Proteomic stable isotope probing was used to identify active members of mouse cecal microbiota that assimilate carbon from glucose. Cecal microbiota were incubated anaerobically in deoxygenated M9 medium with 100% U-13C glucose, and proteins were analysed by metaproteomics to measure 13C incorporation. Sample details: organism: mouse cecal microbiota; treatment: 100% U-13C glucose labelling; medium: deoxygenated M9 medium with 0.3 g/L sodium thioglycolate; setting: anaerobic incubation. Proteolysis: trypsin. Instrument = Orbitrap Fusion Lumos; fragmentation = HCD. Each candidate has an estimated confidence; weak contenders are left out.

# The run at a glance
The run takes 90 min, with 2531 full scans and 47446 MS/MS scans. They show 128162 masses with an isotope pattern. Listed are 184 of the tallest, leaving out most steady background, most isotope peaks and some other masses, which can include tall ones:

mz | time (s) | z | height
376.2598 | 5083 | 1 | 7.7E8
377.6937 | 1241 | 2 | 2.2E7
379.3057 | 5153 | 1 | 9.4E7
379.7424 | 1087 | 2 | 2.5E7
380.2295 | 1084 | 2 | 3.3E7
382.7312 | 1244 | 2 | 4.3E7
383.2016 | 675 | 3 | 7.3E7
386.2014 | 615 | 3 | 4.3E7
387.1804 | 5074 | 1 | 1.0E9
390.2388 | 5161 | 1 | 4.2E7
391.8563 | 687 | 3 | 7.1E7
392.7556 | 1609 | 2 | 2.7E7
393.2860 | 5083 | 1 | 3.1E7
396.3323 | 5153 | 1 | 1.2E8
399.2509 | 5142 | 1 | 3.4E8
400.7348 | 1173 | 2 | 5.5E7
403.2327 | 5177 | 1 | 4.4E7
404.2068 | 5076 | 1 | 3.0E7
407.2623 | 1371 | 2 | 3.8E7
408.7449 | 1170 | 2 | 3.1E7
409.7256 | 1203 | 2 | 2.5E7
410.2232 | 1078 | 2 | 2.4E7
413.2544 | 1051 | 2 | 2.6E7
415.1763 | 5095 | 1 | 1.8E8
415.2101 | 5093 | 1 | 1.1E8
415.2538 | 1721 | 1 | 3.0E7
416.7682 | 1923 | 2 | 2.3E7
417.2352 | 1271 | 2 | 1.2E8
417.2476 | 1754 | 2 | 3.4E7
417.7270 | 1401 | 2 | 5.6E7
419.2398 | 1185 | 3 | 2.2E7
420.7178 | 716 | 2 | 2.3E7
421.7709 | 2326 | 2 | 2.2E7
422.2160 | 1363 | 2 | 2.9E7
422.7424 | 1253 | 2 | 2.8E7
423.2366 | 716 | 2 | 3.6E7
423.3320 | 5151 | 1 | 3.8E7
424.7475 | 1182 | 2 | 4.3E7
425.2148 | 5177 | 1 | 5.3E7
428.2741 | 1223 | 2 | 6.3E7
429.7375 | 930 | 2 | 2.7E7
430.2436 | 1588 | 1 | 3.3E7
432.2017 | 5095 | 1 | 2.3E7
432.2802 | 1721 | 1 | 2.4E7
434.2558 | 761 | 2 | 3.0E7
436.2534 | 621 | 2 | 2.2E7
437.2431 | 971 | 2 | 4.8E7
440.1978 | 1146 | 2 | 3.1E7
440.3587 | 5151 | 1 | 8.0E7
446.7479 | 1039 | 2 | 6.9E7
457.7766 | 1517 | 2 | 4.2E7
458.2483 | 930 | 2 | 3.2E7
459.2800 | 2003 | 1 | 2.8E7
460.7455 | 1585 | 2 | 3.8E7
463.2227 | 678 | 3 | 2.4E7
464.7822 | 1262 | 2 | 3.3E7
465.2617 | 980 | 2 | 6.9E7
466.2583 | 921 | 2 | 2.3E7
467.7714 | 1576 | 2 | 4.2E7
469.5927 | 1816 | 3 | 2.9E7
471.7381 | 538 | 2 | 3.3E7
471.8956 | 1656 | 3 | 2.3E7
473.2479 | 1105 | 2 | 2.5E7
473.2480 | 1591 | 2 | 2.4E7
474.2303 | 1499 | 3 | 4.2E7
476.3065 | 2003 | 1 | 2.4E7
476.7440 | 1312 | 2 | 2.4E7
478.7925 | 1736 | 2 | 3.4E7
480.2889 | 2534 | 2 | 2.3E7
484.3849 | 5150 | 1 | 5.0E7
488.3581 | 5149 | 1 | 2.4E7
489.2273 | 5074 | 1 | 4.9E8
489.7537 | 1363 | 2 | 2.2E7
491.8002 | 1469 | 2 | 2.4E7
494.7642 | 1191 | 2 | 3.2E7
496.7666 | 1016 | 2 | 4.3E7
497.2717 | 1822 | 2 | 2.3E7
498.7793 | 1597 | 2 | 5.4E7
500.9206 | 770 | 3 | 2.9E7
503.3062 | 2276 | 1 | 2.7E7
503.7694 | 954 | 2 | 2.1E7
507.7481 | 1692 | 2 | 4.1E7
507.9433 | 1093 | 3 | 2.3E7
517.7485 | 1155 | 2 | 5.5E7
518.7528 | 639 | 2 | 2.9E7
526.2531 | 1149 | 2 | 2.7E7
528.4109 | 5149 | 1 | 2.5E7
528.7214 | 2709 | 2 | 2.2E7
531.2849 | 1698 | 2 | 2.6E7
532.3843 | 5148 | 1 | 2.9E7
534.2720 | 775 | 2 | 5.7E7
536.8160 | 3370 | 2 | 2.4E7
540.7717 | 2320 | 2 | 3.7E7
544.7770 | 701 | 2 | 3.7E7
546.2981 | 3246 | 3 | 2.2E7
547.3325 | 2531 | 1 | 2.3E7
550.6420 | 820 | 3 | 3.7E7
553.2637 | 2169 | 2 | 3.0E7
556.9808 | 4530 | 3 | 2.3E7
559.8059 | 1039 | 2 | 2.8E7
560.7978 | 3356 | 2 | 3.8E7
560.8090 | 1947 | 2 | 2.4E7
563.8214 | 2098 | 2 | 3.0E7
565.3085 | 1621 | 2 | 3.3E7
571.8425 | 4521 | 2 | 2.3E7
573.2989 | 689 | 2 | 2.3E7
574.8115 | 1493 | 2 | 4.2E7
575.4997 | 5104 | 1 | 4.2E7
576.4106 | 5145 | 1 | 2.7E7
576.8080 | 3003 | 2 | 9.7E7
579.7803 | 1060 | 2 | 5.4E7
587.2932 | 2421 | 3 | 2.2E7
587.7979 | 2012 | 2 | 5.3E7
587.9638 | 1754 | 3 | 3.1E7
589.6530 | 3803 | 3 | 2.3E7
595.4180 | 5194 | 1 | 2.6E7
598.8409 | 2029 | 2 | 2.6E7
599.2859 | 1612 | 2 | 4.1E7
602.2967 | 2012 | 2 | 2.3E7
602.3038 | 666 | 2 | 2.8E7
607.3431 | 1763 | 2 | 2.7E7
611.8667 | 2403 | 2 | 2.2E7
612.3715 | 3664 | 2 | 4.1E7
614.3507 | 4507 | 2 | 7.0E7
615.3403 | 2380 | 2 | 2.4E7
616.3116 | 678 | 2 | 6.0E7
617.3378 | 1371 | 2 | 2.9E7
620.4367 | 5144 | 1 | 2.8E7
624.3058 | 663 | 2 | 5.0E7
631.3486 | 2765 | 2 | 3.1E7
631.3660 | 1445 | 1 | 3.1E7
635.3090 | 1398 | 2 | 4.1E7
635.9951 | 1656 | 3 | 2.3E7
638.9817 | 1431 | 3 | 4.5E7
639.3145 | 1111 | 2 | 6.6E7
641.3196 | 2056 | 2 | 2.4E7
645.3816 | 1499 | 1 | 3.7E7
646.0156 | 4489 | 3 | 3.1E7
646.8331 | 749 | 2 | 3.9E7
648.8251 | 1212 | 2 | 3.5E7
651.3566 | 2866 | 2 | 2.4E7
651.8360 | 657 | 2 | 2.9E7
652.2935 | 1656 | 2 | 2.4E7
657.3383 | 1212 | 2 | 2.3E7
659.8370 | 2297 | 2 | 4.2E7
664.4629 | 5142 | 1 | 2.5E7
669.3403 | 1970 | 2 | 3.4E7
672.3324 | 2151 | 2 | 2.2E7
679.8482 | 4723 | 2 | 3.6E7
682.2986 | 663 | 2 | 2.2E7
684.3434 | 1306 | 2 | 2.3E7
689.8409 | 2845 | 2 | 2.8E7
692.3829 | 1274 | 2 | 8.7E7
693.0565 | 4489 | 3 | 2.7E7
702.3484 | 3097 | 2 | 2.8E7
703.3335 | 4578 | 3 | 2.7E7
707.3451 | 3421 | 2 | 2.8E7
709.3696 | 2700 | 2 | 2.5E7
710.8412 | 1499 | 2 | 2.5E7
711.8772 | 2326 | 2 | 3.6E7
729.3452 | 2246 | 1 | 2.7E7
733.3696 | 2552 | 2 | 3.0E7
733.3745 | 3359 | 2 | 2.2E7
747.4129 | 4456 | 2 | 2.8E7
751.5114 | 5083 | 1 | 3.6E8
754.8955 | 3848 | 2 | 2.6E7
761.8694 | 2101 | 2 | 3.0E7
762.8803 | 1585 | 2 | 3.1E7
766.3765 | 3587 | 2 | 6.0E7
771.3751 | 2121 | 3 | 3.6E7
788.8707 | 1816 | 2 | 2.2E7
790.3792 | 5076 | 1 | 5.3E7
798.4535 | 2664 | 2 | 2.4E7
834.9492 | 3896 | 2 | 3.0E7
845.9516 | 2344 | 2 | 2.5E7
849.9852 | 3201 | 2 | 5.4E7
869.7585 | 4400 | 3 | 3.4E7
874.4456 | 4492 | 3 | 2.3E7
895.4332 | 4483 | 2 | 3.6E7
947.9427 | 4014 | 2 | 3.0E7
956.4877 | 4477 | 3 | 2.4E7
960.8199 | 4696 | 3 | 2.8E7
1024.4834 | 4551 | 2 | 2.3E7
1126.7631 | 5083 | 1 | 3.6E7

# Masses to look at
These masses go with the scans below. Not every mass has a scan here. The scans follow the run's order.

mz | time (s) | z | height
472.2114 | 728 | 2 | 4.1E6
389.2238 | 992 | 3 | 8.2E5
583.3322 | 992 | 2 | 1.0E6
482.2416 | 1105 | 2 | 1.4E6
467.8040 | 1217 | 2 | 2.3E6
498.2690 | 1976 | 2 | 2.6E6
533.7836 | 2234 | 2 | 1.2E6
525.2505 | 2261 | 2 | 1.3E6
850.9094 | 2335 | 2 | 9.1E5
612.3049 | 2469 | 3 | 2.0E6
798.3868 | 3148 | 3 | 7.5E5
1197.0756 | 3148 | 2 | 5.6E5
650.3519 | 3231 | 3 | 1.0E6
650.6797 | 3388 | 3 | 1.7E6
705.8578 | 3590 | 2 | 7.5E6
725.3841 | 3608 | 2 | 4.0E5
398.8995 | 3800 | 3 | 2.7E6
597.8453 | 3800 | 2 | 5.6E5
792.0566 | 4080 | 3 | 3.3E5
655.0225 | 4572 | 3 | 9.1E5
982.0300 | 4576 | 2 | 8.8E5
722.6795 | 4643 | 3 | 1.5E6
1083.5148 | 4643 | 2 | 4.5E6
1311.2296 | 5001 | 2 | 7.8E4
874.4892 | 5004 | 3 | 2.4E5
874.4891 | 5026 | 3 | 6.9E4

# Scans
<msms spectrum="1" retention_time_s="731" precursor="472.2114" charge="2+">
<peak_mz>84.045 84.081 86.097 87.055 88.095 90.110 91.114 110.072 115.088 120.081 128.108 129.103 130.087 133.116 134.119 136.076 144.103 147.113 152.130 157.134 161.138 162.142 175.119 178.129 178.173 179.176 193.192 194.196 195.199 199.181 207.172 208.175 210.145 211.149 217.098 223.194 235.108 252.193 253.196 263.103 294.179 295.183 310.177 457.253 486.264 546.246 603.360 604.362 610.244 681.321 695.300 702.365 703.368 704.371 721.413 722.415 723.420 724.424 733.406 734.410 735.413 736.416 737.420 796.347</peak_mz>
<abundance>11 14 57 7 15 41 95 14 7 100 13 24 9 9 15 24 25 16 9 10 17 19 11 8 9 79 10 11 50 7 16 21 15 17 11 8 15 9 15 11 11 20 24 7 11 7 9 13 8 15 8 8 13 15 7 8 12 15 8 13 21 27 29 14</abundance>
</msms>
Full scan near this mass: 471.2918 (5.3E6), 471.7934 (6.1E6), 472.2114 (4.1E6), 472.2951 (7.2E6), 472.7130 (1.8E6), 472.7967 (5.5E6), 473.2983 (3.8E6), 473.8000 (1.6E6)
Annotation: {"y1": 147.11, "y2": 310.18, "y6": 681.32, "y7": 796.35, "b2": 263.10, "y1-H2O": 129.10, "y1-NH3": 130.09, "a2": 235.11, "imm K-NH3": 84.08, "imm N": 87.06, "imm F": 120.08, "imm Y": 136.08}
Peptide call: FDNAADYK (0.95)

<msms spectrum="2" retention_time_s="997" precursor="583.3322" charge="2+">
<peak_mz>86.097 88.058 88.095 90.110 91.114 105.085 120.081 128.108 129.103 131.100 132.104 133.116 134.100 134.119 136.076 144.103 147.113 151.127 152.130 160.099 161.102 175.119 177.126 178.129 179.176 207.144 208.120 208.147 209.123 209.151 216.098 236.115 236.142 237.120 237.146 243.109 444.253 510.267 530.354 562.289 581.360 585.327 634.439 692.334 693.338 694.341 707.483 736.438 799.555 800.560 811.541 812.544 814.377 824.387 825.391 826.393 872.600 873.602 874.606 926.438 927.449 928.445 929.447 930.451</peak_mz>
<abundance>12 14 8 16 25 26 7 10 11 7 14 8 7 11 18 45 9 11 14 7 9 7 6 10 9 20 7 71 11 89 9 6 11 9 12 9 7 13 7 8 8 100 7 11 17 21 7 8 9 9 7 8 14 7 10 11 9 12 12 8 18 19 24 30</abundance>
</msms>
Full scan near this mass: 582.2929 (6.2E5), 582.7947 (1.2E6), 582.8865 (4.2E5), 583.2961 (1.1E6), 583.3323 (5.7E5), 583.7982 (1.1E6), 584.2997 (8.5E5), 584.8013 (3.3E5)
Annotation: {"y1": 147.11, "y4": 510.27, "y6": 736.44, "b2": 216.10, "y1-H2O": 129.10, "imm L/I": 86.10}
Peptide call: NTTIIIPEHK (0.90)

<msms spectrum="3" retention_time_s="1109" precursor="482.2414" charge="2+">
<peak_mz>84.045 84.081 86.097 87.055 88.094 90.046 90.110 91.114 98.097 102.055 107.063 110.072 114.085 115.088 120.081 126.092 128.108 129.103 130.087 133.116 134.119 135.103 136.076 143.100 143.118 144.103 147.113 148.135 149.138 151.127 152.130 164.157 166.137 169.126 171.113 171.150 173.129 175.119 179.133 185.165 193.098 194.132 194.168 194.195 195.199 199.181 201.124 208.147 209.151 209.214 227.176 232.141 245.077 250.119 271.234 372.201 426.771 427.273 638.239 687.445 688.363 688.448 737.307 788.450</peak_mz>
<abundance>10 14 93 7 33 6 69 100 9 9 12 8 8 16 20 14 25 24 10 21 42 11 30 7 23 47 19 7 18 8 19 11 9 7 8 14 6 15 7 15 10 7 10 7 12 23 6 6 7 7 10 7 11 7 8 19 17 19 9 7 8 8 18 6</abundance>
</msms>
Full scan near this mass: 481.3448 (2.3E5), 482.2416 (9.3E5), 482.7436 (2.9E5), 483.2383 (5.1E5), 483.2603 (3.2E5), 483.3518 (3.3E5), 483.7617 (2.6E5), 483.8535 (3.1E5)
Annotation: {"y1": 175.12, "y2": 232.14, "y5": 638.24, "y6": 737.31, "b2": 227.18, "a2": 199.18, "imm L/I": 86.10}
Peptide call: IIVMC[Carbamidomethyl]DGR (0.50); alternatively another sequence or form (0.50)

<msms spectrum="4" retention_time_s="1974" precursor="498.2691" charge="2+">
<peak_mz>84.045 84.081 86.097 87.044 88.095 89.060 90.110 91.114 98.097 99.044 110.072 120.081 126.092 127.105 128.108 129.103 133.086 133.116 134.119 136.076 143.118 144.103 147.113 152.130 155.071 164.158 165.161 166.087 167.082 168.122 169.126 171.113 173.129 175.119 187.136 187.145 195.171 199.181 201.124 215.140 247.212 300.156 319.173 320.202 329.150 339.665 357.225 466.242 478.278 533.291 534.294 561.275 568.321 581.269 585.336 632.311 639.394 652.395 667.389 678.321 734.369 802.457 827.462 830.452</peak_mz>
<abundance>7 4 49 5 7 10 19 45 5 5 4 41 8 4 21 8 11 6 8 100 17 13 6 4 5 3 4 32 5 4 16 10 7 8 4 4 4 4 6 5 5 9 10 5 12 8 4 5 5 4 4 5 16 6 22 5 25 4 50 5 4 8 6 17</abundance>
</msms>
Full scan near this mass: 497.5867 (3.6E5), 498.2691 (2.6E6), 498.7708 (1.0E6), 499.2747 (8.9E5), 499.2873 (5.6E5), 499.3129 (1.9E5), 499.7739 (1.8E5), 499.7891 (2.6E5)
Annotation: {"y1": 166.09, "y2": 329.15, "b2": 201.12, "b3": 357.23, "b5": 568.32, "b6": 667.39, "b7": 830.45, "a2": 173.13, "a6": 639.39, "a7": 802.46, "imm F": 120.08, "imm Y": 136.08}
Peptide call: TVRPNVYF (0.95)

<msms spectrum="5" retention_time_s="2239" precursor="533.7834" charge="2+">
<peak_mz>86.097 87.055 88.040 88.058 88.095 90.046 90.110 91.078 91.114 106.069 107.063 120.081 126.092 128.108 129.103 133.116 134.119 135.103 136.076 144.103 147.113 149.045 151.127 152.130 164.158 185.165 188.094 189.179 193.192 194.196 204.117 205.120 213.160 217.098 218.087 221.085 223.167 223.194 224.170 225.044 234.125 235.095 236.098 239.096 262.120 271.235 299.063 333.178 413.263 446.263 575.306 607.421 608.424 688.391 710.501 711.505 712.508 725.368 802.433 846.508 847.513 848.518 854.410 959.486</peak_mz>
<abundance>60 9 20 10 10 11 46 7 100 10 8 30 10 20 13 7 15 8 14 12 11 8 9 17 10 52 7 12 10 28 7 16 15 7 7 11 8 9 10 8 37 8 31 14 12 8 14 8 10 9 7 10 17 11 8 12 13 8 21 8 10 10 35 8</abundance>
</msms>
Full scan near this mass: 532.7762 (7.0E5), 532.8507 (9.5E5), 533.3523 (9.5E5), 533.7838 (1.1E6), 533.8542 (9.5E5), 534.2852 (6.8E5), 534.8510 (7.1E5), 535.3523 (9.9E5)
Annotation: {"y1": 147.11, "y6": 725.37, "y7": 854.41, "b2": 213.16, "y1-H2O": 129.10, "a2": 185.17, "imm L/I": 86.10, "imm F": 120.08}
Peptide call: LVEC[Carbamidomethyl]LTGFK (0.90)

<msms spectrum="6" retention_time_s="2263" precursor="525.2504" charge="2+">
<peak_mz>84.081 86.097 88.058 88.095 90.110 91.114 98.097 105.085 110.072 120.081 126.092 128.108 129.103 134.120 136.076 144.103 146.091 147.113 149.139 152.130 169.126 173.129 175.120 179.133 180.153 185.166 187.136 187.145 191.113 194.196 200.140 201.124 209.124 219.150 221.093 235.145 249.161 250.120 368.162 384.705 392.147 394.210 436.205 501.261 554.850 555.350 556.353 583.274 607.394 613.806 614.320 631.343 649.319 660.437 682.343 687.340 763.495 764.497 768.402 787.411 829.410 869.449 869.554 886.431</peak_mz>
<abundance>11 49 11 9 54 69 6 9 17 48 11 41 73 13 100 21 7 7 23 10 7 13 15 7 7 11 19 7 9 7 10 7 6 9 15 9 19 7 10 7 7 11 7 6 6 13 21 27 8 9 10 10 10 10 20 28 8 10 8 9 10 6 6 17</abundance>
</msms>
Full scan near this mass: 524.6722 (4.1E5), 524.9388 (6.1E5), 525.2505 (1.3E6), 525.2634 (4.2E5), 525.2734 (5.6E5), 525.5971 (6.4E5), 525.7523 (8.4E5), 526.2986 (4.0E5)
Annotation: {"y1": 147.11, "y4": 436.21, "y5": 583.27, "y6": 682.34, "y7": 829.41, "y8": 886.43, "b2": 221.09, "b3": 368.16, "y1-H2O": 129.10, "imm K-NH3": 84.08, "imm F": 120.08, "imm Y": 136.08}
Peptide call: YGFVFSSDK (0.99)

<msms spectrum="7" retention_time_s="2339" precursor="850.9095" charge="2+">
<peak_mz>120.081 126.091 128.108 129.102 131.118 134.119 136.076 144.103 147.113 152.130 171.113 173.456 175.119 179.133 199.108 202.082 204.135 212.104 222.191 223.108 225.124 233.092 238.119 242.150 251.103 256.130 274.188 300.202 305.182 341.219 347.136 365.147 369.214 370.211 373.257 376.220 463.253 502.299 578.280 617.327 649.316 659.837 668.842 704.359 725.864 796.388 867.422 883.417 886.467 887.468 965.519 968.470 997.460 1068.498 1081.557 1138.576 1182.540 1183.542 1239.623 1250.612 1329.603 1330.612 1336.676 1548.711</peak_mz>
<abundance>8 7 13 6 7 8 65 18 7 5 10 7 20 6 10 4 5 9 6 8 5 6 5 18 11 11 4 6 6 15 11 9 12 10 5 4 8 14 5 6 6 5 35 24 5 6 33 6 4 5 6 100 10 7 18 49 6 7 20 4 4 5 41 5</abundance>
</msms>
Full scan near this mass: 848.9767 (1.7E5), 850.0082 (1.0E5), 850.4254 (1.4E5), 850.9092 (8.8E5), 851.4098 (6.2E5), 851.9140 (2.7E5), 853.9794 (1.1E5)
Annotation: nothing assigned
Peptide call: not identified

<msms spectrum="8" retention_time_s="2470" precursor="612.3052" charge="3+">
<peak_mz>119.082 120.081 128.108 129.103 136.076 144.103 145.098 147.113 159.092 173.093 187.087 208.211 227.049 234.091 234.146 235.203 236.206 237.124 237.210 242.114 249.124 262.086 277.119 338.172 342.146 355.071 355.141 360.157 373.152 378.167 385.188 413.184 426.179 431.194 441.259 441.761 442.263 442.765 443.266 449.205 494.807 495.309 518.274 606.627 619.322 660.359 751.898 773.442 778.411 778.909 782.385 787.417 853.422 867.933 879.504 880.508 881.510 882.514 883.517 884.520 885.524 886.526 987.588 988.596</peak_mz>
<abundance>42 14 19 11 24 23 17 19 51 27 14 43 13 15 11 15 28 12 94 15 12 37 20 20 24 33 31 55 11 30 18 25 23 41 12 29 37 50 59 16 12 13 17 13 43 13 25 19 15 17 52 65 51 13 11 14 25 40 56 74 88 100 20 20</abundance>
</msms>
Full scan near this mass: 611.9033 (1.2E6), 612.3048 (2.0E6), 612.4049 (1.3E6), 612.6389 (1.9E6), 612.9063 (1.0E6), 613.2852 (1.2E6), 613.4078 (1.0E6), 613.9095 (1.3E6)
Annotation: {"y1": 147.11, "y6": 660.36, "y7": 773.44, "y8": 886.53, "y13 2+": 751.90, "y14 2+": 787.42, "b2": 262.09, "y1-H2O": 129.10, "y4-H2O": 442.26, "y14-H2O 2+": 778.41, "y14-NH3 2+": 778.91, "a2": 234.09, "prec-NH3 3+": 606.63, "imm Y": 136.08}
Peptide call: TC[Carbamidomethyl]AYTNHTILAEALEK (0.90)

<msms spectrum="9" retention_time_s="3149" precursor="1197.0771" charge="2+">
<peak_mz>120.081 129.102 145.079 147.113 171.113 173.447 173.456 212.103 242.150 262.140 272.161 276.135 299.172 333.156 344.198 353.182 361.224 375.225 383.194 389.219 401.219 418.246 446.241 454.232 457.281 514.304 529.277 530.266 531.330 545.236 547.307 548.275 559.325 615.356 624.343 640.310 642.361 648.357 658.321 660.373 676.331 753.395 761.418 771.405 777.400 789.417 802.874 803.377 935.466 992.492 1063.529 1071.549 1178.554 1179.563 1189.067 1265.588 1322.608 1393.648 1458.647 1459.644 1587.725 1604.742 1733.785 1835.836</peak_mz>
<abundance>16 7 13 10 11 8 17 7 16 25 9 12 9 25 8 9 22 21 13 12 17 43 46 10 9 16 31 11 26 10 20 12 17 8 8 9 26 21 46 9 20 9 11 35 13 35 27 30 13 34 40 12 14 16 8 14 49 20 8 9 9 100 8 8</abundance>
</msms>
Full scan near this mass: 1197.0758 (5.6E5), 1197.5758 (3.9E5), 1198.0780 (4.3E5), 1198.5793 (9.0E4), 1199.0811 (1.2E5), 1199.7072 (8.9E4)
Annotation: {"y1": 147.11, "y2": 262.14, "y3": 375.23, "y5": 547.31, "y6": 648.36, "y7": 777.40, "y9": 935.47, "y10": 992.49, "y11": 1063.53, "y12": 1178.55, "y13": 1265.59, "y14": 1322.61, "y15": 1393.65, "y17": 1604.74, "y17 2+": 802.87, "y18": 1733.79, "b2": 171.11, "b3": 242.15, "b4": 389.22, "b5": 446.24, "b6": 559.33, "b7": 660.37, "b8": 789.42, "b11": 1071.55, "y1-H2O": 129.10, "y17-NH3": 1587.73, "b7-H2O": 642.36, "b8-H2O": 771.41, "a4": 361.22, "a5": 418.25, "a6": 531.33, "a8": 761.42, "PN internal": 212.10, "GLT internal": 272.16, "GAF internal": 276.14, "GAFG internal": 333.16, "imm F": 120.08, "y17 2+ isotope": 803.38, "y12 isotope": 1179.56}
Peptide call: IGAFGLTEPNAGSDAGGTETTALDK (0.99)

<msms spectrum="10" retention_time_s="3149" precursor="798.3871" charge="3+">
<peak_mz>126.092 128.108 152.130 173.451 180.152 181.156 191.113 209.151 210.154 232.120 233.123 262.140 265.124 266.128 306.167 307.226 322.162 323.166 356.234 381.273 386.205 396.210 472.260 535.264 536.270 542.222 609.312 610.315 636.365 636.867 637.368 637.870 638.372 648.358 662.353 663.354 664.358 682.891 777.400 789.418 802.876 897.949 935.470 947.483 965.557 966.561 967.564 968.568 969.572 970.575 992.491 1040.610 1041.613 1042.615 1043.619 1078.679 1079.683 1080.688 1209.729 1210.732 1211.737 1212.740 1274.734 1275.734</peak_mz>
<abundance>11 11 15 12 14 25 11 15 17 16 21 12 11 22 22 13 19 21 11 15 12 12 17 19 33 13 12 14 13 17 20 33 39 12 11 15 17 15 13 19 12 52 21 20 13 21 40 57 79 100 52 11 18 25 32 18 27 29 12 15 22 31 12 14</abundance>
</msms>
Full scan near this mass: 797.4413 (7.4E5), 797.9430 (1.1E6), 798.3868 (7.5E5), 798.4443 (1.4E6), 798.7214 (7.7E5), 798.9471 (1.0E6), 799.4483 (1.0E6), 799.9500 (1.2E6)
The same neutral mass as scan 9, in a different charge state and at about the same time. Recurring here: scan 9's b8, y2, y6, y7, y9, y10 and y17 2+.
Annotation: {"y2": 262.14, "y6": 648.36, "y7": 777.40, "y9": 935.47, "y10": 992.49, "y17 2+": 802.88, "b8": 789.42}
Peptide call: IGAFGLTEPNAGSDAGGTETTALDK (0.90)

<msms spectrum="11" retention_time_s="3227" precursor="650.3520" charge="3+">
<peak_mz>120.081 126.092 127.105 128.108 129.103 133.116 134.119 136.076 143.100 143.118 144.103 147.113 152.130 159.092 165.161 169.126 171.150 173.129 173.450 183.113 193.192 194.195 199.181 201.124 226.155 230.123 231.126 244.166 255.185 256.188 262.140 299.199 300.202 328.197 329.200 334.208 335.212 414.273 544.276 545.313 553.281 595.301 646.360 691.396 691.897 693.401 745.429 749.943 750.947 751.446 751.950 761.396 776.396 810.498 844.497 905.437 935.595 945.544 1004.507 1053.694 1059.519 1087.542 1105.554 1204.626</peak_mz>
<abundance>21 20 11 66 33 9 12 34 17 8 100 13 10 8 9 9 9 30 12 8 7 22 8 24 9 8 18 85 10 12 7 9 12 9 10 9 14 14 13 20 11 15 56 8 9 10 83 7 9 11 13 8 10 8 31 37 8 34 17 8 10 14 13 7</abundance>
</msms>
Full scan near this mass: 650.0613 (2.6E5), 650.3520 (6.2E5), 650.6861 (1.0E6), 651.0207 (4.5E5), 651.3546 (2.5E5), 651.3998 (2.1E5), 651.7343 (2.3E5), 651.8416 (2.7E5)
Annotation: {"y1": 147.11, "y2": 244.17, "y4": 414.27, "y5": 545.31, "y6": 646.36, "y7": 745.43, "y8": 844.50, "y9": 945.54, "b7": 776.40, "b8": 905.44, "b9": 1004.51, "b10": 1105.55, "b10 2+": 553.28, "b11": 1204.63, "y1-H2O": 129.10, "y2-H2O": 226.16, "b10-H2O": 1087.54, "b10-H2O 2+": 544.28, "VT-CO internal": 173.13, "VT-H2O internal": 183.11, "VT internal": 201.12, "imm Y": 136.08}
Peptide call: LKDQYGAEVTVVTMGLPK (0.99)

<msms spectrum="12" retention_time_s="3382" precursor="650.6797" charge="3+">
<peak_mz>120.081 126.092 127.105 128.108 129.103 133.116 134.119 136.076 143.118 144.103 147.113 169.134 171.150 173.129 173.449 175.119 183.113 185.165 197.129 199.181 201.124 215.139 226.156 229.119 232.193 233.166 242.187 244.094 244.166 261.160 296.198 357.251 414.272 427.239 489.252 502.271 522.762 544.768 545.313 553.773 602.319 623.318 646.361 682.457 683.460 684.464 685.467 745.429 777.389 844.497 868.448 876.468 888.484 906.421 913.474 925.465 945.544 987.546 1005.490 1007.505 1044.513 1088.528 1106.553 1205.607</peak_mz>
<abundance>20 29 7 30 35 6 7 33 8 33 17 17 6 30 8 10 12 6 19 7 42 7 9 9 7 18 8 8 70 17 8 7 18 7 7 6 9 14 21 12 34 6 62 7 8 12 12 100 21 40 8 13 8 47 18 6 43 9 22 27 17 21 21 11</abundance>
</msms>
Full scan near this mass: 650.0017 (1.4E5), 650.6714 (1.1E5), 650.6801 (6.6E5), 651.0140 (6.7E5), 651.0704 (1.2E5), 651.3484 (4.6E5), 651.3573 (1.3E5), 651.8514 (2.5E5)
Against scan 11, the neutral mass is about 0.98 Da heavier. Recurring here: that scan's y1, y2, y4, y5, y6, y7, y8 and y9. Shifted by that mass, divided by the ion's charge: scan 11's b8 to 906.42, b9 to 1005.49, b10 2+ to 553.77, b11 to 1205.61.
Annotation: {"y1": 147.11, "y2": 244.17, "y3": 357.25, "y4": 414.27, "y5": 545.31, "y6": 646.36, "y7": 745.43, "y8": 844.50, "y9": 945.54, "b2": 242.19, "b8": 906.42, "b9": 1005.49, "b10 2+": 553.77, "b11": 1205.61, "y1-H2O": 129.10, "y2-H2O": 226.16, "b10-H2O": 1088.53, "b10-H2O 2+": 544.77, "VT-CO internal": 173.13, "VT-H2O internal": 183.11, "VT internal": 201.12, "EV internal": 229.12, "imm Y": 136.08}
Peptide call: LKDQ[Deamidated]YGAEVTVVTMGLPK (0.95)

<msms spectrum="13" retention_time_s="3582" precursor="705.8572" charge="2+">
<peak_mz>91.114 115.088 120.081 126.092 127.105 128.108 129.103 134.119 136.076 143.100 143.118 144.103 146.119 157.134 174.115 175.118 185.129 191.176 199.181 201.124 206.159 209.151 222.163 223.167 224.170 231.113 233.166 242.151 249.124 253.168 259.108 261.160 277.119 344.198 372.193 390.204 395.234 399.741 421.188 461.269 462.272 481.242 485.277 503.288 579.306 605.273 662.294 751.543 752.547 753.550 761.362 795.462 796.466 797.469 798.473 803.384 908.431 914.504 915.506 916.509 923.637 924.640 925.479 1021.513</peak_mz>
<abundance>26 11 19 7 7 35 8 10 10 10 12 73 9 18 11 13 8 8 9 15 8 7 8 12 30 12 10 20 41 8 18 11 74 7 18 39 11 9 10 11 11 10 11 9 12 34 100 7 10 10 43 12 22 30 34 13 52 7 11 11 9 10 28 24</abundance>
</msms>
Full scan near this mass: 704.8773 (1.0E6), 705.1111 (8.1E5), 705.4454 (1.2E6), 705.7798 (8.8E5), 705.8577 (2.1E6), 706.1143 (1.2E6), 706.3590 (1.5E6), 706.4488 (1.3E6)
Annotation: {"y4": 421.19, "y6": 605.27, "y7": 662.29, "y8": 761.36, "y9": 908.43, "y10": 1021.51, "b2": 277.12, "b3": 390.20, "b4": 503.29, "y1-H2O": 129.10, "b2-H2O": 259.11, "b3-H2O": 372.19, "b4-H2O": 485.28, "a2": 249.12, "FI-CO internal": 233.17, "FI internal": 261.16, "imm F": 120.08}
Peptide call: EFIIFVGPSGC[Carbamidomethyl]GK (0.99)

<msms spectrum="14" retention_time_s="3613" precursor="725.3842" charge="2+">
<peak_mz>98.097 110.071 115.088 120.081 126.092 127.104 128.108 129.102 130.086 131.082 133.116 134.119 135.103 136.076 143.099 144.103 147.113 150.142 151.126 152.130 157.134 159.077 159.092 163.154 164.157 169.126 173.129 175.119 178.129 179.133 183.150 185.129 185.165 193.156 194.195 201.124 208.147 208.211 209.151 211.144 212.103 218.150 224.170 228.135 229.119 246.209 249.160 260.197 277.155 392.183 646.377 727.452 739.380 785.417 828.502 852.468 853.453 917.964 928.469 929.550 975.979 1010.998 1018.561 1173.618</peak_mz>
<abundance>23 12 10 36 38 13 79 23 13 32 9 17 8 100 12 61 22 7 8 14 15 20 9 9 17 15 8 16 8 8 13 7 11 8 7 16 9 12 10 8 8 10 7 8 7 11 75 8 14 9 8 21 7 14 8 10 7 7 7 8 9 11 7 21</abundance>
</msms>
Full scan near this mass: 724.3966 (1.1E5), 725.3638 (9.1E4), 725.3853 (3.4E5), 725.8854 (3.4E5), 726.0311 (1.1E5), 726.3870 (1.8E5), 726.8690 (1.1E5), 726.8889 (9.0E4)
Annotation: {"y1": 147.11, "y2": 218.15, "y6": 727.45, "y7": 828.50, "y8": 929.55, "y10": 1173.62, "b2": 277.16, "b3": 392.18, "y1-H2O": 129.10, "y1-NH3": 130.09, "y2-NH3": 201.12, "a2": 249.16, "imm Y": 136.08, "imm W": 159.09}
Peptide call: YIDETTPWILAK (0.99)

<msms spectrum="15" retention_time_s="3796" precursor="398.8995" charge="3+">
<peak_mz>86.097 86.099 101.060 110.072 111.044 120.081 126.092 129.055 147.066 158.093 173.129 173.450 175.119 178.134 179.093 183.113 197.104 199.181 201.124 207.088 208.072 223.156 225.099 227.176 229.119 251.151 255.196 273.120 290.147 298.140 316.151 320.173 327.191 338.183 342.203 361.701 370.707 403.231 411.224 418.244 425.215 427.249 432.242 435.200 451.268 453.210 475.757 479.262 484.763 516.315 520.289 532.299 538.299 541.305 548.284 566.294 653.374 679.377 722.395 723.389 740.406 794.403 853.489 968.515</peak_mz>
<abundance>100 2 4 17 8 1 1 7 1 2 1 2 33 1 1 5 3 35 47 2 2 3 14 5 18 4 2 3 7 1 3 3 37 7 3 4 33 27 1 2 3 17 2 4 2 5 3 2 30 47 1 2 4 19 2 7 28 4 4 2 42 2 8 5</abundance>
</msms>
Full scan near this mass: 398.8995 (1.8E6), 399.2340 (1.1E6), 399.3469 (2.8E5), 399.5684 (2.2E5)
Annotation: {"y1": 175.12, "y2": 290.15, "y3": 403.23, "y4": 516.32, "y5": 653.37, "y5 2+": 327.19, "y6": 740.41, "y6 2+": 370.71, "y7": 853.49, "y7 2+": 427.25, "y8": 968.52, "y8 2+": 484.76, "y9 2+": 541.31, "b2": 227.18, "b3": 342.20, "b6": 679.38, "y1-NH3": 158.09, "y2-NH3": 273.12, "y6-H2O": 722.40, "y6-H2O 2+": 361.70, "y7-H2O 2+": 418.24, "y8-H2O 2+": 475.76, "y9-H2O 2+": 532.30, "a2": 199.18, "LS-CO internal": 173.13, "LS-H2O internal": 183.11, "SH-CO internal": 197.10, "LS internal": 201.12, "SH-H2O internal": 207.09, "HL-CO internal": 223.16, "SH internal": 225.10, "LD internal": 229.12, "HL internal": 251.15, "DLS-H2O internal": 298.14, "DLS internal": 316.15, "LSH-H2O internal": 320.17, "LSH internal": 338.18, "LSHL internal": 451.27, "DLSH internal": 453.21, "HLLD internal": 479.26, "imm L/I": 86.10, "imm H": 110.07}
Peptide call: ILDLSHLLDR (0.99)

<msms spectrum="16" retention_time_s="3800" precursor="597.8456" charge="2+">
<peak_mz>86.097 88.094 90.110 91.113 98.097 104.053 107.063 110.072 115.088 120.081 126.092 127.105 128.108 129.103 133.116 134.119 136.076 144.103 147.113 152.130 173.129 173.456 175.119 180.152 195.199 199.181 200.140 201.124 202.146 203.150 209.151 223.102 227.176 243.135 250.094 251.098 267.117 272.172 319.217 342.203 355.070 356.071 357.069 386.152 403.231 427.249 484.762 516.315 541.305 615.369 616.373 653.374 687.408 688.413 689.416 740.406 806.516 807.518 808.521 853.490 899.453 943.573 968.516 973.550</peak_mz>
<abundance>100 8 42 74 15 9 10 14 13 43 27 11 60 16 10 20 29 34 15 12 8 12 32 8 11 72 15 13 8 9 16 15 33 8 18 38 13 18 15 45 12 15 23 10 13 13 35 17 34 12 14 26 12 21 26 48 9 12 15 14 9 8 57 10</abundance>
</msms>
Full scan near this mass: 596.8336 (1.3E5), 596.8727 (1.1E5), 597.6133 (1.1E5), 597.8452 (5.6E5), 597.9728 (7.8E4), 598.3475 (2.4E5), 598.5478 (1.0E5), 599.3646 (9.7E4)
The same neutral mass as scan 15, in a different charge state and at about the same time. Shared peaks include that scan's y4, y5, y6, y7, y7 2+, y8, y8 2+ and y9 2+.
Annotation: {"y1": 175.12, "y3": 403.23, "y4": 516.32, "y5": 653.37, "y6": 740.41, "y7": 853.49, "y7 2+": 427.25, "y8": 968.52, "y8 2+": 484.76, "y9 2+": 541.31, "b2": 227.18, "b3": 342.20, "a2": 199.18, "imm L/I": 86.10, "imm H": 110.07}
Peptide call: ILDLSHLLDR (0.99)

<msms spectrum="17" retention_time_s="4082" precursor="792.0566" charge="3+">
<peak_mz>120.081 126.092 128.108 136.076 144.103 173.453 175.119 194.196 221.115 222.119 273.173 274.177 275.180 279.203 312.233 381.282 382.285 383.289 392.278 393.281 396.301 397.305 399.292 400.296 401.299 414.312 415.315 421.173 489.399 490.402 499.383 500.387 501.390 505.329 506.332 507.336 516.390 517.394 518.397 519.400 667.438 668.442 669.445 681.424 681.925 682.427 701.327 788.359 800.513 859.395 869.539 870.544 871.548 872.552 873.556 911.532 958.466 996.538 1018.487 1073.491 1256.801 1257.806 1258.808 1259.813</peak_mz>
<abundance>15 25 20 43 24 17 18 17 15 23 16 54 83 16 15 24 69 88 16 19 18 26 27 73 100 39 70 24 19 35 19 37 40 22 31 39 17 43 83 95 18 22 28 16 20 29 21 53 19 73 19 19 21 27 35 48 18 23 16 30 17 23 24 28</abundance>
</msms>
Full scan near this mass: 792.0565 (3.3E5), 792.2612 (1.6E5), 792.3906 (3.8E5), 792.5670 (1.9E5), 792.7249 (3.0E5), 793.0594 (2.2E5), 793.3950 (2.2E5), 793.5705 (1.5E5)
Annotation: {"y1": 175.12, "y5": 701.33, "y6": 788.36, "y7": 859.40, "y8": 958.47, "y9": 1073.49, "b4": 421.17, "b10": 1018.49, "imm F": 120.08, "imm Y": 136.08}
Peptide call: AGYEPGKDVTIGLDVASSEFYR (0.90)

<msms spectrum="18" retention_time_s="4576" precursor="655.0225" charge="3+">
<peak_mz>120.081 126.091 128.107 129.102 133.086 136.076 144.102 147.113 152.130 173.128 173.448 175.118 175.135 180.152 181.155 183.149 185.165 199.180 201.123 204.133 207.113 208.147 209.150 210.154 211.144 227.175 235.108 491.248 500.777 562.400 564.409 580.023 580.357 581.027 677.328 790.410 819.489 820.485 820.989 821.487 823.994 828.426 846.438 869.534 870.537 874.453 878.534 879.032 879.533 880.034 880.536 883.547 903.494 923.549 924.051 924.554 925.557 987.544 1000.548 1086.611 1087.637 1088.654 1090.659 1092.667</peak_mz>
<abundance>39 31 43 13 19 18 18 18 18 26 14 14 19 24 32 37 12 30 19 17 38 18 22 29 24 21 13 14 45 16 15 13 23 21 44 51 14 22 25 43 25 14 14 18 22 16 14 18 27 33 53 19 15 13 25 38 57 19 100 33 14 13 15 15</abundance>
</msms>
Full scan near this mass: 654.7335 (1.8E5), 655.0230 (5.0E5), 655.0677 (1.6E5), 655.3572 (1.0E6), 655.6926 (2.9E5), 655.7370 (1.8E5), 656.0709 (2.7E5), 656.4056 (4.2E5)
Annotation: nothing assigned
Peptide call: none found

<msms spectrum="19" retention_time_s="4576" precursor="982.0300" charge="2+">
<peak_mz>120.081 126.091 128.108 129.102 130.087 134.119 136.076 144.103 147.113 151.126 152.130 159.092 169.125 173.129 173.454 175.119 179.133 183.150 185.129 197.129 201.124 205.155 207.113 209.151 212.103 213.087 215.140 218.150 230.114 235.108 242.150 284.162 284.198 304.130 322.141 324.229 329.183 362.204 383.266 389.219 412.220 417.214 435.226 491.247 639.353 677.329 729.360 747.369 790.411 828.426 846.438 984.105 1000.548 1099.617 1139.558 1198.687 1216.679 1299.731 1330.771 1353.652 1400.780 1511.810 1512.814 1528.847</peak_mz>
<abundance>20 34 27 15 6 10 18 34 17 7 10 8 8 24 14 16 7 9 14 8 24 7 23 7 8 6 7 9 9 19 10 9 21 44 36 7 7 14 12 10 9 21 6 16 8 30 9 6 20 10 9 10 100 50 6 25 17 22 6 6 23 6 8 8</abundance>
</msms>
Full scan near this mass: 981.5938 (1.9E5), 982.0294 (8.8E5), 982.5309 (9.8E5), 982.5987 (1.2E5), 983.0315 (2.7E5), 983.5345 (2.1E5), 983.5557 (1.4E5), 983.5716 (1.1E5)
Annotation: nothing assigned
Peptide call: unidentified

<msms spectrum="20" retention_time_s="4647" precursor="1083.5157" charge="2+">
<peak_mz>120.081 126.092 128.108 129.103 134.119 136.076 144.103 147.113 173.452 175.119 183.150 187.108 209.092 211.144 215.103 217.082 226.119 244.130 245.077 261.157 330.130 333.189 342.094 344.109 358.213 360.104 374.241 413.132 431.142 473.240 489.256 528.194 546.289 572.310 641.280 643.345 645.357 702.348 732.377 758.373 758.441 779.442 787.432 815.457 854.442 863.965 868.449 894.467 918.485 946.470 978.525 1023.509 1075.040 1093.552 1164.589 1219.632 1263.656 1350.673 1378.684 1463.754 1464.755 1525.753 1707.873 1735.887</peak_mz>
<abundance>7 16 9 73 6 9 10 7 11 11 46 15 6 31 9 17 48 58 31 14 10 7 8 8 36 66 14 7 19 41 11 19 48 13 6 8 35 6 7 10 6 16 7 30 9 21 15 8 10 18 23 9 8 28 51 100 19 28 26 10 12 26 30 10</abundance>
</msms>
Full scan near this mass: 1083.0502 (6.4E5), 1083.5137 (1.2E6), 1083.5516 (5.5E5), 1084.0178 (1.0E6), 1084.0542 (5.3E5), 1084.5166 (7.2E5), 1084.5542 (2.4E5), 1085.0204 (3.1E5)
Annotation: {"y1": 147.11, "y2": 261.16, "y3": 374.24, "y5": 546.29, "y6": 645.36, "y7": 758.44, "y8": 815.46, "y9": 978.53, "y10": 1093.55, "y11": 1164.59, "y12": 1263.66, "y13": 1378.68, "y14": 1525.75, "y16": 1735.89, "y16 2+": 868.45, "b2": 245.08, "b3": 360.10, "b4": 431.14, "b5": 528.19, "b6": 641.28, "y1-H2O": 129.10, "y2-NH3": 244.13, "b3-H2O": 342.09, "b4-H2O": 413.13, "a2": 217.08, "PI-CO internal": 183.15, "DV-CO internal": 187.11, "PI internal": 211.14, "DV internal": 215.10, "PIF internal": 358.21, "PIFD internal": 473.24, "PIFDV internal": 572.31, "PIFDVA internal": 643.35, "imm F": 120.08, "imm Y": 136.08}
Peptide call: DEDAPIFDVADYGIVGDLNK (0.99)

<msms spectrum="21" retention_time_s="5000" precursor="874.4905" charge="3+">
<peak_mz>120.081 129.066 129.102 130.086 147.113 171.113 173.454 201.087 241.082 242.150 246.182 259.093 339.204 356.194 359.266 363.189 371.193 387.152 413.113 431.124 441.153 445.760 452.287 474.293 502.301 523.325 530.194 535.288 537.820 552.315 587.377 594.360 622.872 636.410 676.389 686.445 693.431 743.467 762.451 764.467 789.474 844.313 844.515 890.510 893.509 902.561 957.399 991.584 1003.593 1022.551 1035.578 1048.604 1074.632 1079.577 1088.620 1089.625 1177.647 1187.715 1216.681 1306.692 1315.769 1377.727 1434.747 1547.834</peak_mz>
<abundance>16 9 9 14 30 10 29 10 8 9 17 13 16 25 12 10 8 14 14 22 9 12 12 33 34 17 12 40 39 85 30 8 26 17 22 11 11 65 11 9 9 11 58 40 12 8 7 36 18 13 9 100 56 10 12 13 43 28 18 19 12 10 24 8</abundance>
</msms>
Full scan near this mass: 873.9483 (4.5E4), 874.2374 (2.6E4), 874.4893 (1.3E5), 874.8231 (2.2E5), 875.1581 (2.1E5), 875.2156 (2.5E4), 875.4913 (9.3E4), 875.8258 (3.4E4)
Annotation: nothing assigned
Peptide call: unknown

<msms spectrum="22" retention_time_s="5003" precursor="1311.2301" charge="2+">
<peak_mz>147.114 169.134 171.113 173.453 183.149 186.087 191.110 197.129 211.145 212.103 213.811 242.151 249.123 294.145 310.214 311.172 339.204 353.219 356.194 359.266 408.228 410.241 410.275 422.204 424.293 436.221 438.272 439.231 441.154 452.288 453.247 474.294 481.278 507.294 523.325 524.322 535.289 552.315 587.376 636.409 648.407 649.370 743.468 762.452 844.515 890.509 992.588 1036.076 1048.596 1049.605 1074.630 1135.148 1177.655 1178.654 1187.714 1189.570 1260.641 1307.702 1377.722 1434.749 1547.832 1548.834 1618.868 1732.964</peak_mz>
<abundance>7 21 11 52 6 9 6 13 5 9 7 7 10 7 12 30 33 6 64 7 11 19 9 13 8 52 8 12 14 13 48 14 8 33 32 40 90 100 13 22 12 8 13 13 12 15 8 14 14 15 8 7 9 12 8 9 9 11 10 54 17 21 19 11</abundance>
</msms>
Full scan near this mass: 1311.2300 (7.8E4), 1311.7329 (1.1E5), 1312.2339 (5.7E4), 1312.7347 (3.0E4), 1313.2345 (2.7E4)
Annotation: nothing assigned
Peptide call: unidentified

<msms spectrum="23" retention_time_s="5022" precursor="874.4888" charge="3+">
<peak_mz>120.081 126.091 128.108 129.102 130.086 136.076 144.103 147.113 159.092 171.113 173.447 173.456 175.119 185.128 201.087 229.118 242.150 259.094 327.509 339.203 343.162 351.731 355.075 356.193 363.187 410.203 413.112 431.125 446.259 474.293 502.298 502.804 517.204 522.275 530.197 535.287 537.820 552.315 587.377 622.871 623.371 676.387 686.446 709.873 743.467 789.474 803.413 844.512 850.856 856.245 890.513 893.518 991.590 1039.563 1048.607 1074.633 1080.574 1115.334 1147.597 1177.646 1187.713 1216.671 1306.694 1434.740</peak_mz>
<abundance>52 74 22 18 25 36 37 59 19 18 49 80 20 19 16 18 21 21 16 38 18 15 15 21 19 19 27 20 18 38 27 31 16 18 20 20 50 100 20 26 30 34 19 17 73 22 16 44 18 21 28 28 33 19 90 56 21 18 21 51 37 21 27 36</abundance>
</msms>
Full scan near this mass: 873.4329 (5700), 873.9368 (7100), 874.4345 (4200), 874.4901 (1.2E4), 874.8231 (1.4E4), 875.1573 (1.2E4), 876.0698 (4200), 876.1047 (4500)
Annotation: nothing assigned
Peptide call: no confident match

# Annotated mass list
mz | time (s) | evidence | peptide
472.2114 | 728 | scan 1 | FDNAADYK
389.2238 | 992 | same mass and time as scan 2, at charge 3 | NTTIIIPEHK
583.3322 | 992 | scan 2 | NTTIIIPEHK
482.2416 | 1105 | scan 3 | IIVMC[Carbamidomethyl]DGR (only a guess)
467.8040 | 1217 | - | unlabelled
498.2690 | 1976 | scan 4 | TVRPNVYF
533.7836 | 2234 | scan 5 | LVEC[Carbamidomethyl]LTGFK
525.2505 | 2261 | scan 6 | YGFVFSSDK
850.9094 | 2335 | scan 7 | unlabelled
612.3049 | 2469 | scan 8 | TC[Carbamidomethyl]AYTNHTILAEALEK
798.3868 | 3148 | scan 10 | IGAFGLTEPNAGSDAGGTETTALDK
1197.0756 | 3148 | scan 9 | IGAFGLTEPNAGSDAGGTETTALDK
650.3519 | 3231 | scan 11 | LKDQYGAEVTVVTMGLPK
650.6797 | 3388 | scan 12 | LKDQ[Deamidated]YGAEVTVVTMGLPK
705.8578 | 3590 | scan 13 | EFIIFVGPSGC[Carbamidomethyl]GK
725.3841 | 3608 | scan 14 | YIDETTPWILAK
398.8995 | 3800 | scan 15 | ILDLSHLLDR
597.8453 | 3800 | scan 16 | ILDLSHLLDR
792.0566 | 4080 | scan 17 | AGYEPGKDVTIGLDVASSEFYR
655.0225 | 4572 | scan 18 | unlabelled
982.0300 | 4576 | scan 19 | unlabelled
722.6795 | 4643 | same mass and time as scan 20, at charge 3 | DEDAPIFDVADYGIVGDLNK
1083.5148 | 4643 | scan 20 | DEDAPIFDVADYGIVGDLNK
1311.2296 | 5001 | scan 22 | unlabelled
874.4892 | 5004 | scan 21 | unlabelled
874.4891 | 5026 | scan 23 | unlabelled